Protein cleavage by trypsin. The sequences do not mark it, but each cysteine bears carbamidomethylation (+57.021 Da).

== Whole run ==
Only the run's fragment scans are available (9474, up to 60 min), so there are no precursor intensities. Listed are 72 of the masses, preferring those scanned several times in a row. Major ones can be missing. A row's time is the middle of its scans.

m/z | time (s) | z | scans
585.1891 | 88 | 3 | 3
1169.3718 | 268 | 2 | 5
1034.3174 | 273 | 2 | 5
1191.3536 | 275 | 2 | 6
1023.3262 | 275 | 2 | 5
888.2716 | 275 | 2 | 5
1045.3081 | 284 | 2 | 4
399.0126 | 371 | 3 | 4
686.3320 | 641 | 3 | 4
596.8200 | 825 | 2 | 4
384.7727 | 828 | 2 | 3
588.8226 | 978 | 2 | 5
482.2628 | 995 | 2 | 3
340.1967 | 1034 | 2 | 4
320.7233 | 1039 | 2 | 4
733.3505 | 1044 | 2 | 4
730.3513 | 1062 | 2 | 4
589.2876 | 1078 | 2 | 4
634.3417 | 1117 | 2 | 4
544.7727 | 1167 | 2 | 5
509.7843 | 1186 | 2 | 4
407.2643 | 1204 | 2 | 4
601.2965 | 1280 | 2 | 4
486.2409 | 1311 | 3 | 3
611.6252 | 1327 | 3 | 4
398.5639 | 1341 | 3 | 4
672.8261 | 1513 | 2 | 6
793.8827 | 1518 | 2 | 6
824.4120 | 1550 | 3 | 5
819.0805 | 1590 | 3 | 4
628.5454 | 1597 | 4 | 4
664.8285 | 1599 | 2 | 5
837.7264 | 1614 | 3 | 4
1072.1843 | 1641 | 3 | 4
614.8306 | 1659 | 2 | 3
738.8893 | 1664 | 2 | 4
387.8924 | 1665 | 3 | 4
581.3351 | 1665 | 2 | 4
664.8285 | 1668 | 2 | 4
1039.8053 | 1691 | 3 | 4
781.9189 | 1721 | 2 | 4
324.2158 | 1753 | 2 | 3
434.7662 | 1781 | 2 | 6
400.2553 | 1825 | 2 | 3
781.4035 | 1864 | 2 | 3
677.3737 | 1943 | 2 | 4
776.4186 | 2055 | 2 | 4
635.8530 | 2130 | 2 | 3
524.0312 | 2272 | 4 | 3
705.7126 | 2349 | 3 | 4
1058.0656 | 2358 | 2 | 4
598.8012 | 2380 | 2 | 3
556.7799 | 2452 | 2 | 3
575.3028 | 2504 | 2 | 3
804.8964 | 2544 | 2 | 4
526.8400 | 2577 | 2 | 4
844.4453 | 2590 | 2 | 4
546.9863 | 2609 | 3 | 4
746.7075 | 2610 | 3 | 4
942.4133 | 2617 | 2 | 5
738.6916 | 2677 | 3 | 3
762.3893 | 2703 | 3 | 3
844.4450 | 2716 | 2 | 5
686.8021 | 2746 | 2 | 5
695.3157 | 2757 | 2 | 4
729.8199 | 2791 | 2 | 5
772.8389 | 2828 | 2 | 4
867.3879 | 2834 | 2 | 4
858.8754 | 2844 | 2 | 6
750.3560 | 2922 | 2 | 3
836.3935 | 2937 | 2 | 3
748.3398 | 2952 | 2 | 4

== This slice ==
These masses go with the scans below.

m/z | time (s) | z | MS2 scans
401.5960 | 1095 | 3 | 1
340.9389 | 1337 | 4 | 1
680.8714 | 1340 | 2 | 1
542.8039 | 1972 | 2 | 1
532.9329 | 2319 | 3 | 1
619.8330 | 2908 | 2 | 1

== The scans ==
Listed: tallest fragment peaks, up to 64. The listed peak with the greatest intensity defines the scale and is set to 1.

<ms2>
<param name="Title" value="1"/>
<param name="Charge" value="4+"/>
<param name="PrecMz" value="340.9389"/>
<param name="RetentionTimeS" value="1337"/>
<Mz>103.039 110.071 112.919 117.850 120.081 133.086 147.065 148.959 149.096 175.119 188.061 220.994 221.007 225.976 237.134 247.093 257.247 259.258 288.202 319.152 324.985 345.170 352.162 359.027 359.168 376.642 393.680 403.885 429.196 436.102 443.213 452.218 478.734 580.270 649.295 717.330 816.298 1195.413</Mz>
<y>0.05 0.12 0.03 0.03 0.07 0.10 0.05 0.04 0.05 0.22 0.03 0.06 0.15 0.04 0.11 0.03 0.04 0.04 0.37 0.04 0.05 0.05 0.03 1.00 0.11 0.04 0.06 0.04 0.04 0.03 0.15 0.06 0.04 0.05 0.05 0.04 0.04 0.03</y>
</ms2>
Shortlist:
1) VHDLDHVSAVLR	0.99
Ions assigned: 175.119 is y1; 288.202 is y2; 237.134 is b2; 352.162 is b3; 580.270 is b5; 717.330 is b6; 359.168 is b6++; 452.218 is b8++; 443.213 is b8-H2O++; 478.734 is b9-H2O++; 110.071 is imm(H)

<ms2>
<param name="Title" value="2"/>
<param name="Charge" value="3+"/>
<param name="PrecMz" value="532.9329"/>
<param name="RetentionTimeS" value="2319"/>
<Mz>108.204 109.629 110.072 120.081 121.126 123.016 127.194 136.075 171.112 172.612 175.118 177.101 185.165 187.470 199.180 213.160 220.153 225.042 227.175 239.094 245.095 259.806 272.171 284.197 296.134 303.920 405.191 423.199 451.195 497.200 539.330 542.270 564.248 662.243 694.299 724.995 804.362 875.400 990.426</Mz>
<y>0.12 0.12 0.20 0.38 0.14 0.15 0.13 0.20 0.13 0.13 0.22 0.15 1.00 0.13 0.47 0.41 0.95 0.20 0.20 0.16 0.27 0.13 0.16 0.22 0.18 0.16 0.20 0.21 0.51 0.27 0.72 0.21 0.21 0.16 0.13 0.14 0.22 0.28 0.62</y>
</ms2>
Shortlist:
1) VLVTGHDAFN(deam)YFGR	0.98
Ions assigned: 175.118 is y1; 542.270 is y4; 804.362 is y6; 875.400 is y7; 990.426 is y8; 564.248 is y9++; 213.160 is b2; 185.165 is a2; 296.134 is internal TGH; 497.200 is internal AFN(deam)Y; 110.072 is imm(H); 120.081 is imm(F); 136.075 is imm(Y)

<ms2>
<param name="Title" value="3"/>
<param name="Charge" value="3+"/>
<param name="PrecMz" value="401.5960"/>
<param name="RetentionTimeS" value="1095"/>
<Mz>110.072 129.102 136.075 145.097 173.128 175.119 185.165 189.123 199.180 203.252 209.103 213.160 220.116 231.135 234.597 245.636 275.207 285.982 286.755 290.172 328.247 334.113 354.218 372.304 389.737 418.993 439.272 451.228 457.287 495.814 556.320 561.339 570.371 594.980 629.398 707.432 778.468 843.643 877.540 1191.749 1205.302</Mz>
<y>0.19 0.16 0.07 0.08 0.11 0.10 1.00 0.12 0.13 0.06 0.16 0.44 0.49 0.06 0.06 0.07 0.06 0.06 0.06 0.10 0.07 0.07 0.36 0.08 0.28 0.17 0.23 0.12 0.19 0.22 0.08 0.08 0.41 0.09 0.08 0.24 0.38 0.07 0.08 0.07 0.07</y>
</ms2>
Shortlist:
1) VIVLAHLGRPK	0.40
2) VVILAHLGRPK	0.35
Two adjacent residues could be the other way round.
Ions assigned, assuming the first: 457.287 is y4; 570.371 is y5; 707.432 is y6; 354.218 is y6++; 778.468 is y7; 389.737 is y7++; 495.814 is y9++; 213.160 is b2; 129.102 is y1-H2O; 185.165 is a2; 209.103 is internal AH; 110.072 is imm(H)

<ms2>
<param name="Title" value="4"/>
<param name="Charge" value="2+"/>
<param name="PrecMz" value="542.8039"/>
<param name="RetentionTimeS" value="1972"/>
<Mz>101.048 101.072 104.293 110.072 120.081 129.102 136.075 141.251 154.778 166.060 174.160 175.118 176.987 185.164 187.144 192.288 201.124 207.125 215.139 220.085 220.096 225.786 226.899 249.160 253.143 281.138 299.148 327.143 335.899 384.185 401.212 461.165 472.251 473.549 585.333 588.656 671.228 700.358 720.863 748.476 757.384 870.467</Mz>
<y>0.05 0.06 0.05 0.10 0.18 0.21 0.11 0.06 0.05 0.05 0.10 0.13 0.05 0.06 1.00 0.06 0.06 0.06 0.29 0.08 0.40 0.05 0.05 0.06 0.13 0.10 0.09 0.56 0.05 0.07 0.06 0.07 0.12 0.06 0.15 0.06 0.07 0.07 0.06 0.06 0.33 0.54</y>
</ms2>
Shortlist:
1) TILGDIAPER	0.99
Ions assigned: 175.118 is y1; 401.212 is y3; 472.251 is y4; 585.333 is y5; 700.358 is y6; 757.384 is y7; 870.467 is y8; 215.139 is b2; 384.185 is y3-NH3; 187.144 is a2

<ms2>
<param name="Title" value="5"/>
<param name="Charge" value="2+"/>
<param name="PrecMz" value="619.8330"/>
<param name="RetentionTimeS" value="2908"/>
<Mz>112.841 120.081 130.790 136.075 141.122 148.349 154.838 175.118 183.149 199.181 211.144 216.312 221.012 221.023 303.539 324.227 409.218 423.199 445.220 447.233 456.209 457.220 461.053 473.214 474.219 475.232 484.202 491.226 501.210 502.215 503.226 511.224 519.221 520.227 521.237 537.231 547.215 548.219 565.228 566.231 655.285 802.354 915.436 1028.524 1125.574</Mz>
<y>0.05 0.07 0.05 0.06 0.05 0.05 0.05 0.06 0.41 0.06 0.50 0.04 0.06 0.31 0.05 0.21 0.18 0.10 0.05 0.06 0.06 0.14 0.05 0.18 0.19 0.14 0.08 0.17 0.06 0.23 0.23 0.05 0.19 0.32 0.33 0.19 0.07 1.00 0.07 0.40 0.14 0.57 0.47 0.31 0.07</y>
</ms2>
Shortlist:
1) LPLLFMN(deam)SFR	0.98
Ions assigned: 175.118 is y1; 409.218 is y3; 655.285 is y5; 802.354 is y6; 915.436 is y7; 1028.524 is y8; 1125.574 is y9; 211.144 is b2; 324.227 is b3; 183.149 is a2; 120.081 is imm(F)

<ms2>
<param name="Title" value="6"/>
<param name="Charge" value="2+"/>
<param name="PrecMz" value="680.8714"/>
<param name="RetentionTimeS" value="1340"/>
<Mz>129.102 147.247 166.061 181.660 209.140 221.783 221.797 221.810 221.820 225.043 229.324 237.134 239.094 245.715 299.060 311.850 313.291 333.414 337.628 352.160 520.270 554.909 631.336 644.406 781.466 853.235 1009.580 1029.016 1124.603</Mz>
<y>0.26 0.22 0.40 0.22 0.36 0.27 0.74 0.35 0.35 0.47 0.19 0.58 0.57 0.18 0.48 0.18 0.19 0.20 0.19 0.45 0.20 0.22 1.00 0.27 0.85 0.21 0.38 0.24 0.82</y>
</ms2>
Shortlist:
1) VHDLDHVSAVLR	0.90
Ions assigned: 644.406 is y6; 781.466 is y7; 1009.580 is y9; 1124.603 is y10; 631.336 is y11++; 237.134 is b2; 352.160 is b3; 209.140 is a2

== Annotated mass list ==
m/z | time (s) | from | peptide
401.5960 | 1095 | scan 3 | VIVLAHLGRPK (only a guess)
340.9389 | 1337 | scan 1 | VHDLDHVSAVLR
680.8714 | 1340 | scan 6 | VHDLDHVSAVLR
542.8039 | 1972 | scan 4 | TILGDIAPER
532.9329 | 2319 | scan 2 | VLVTGHDAFN(deam)YFGR
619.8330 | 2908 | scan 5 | LPLLFMN(deam)SFR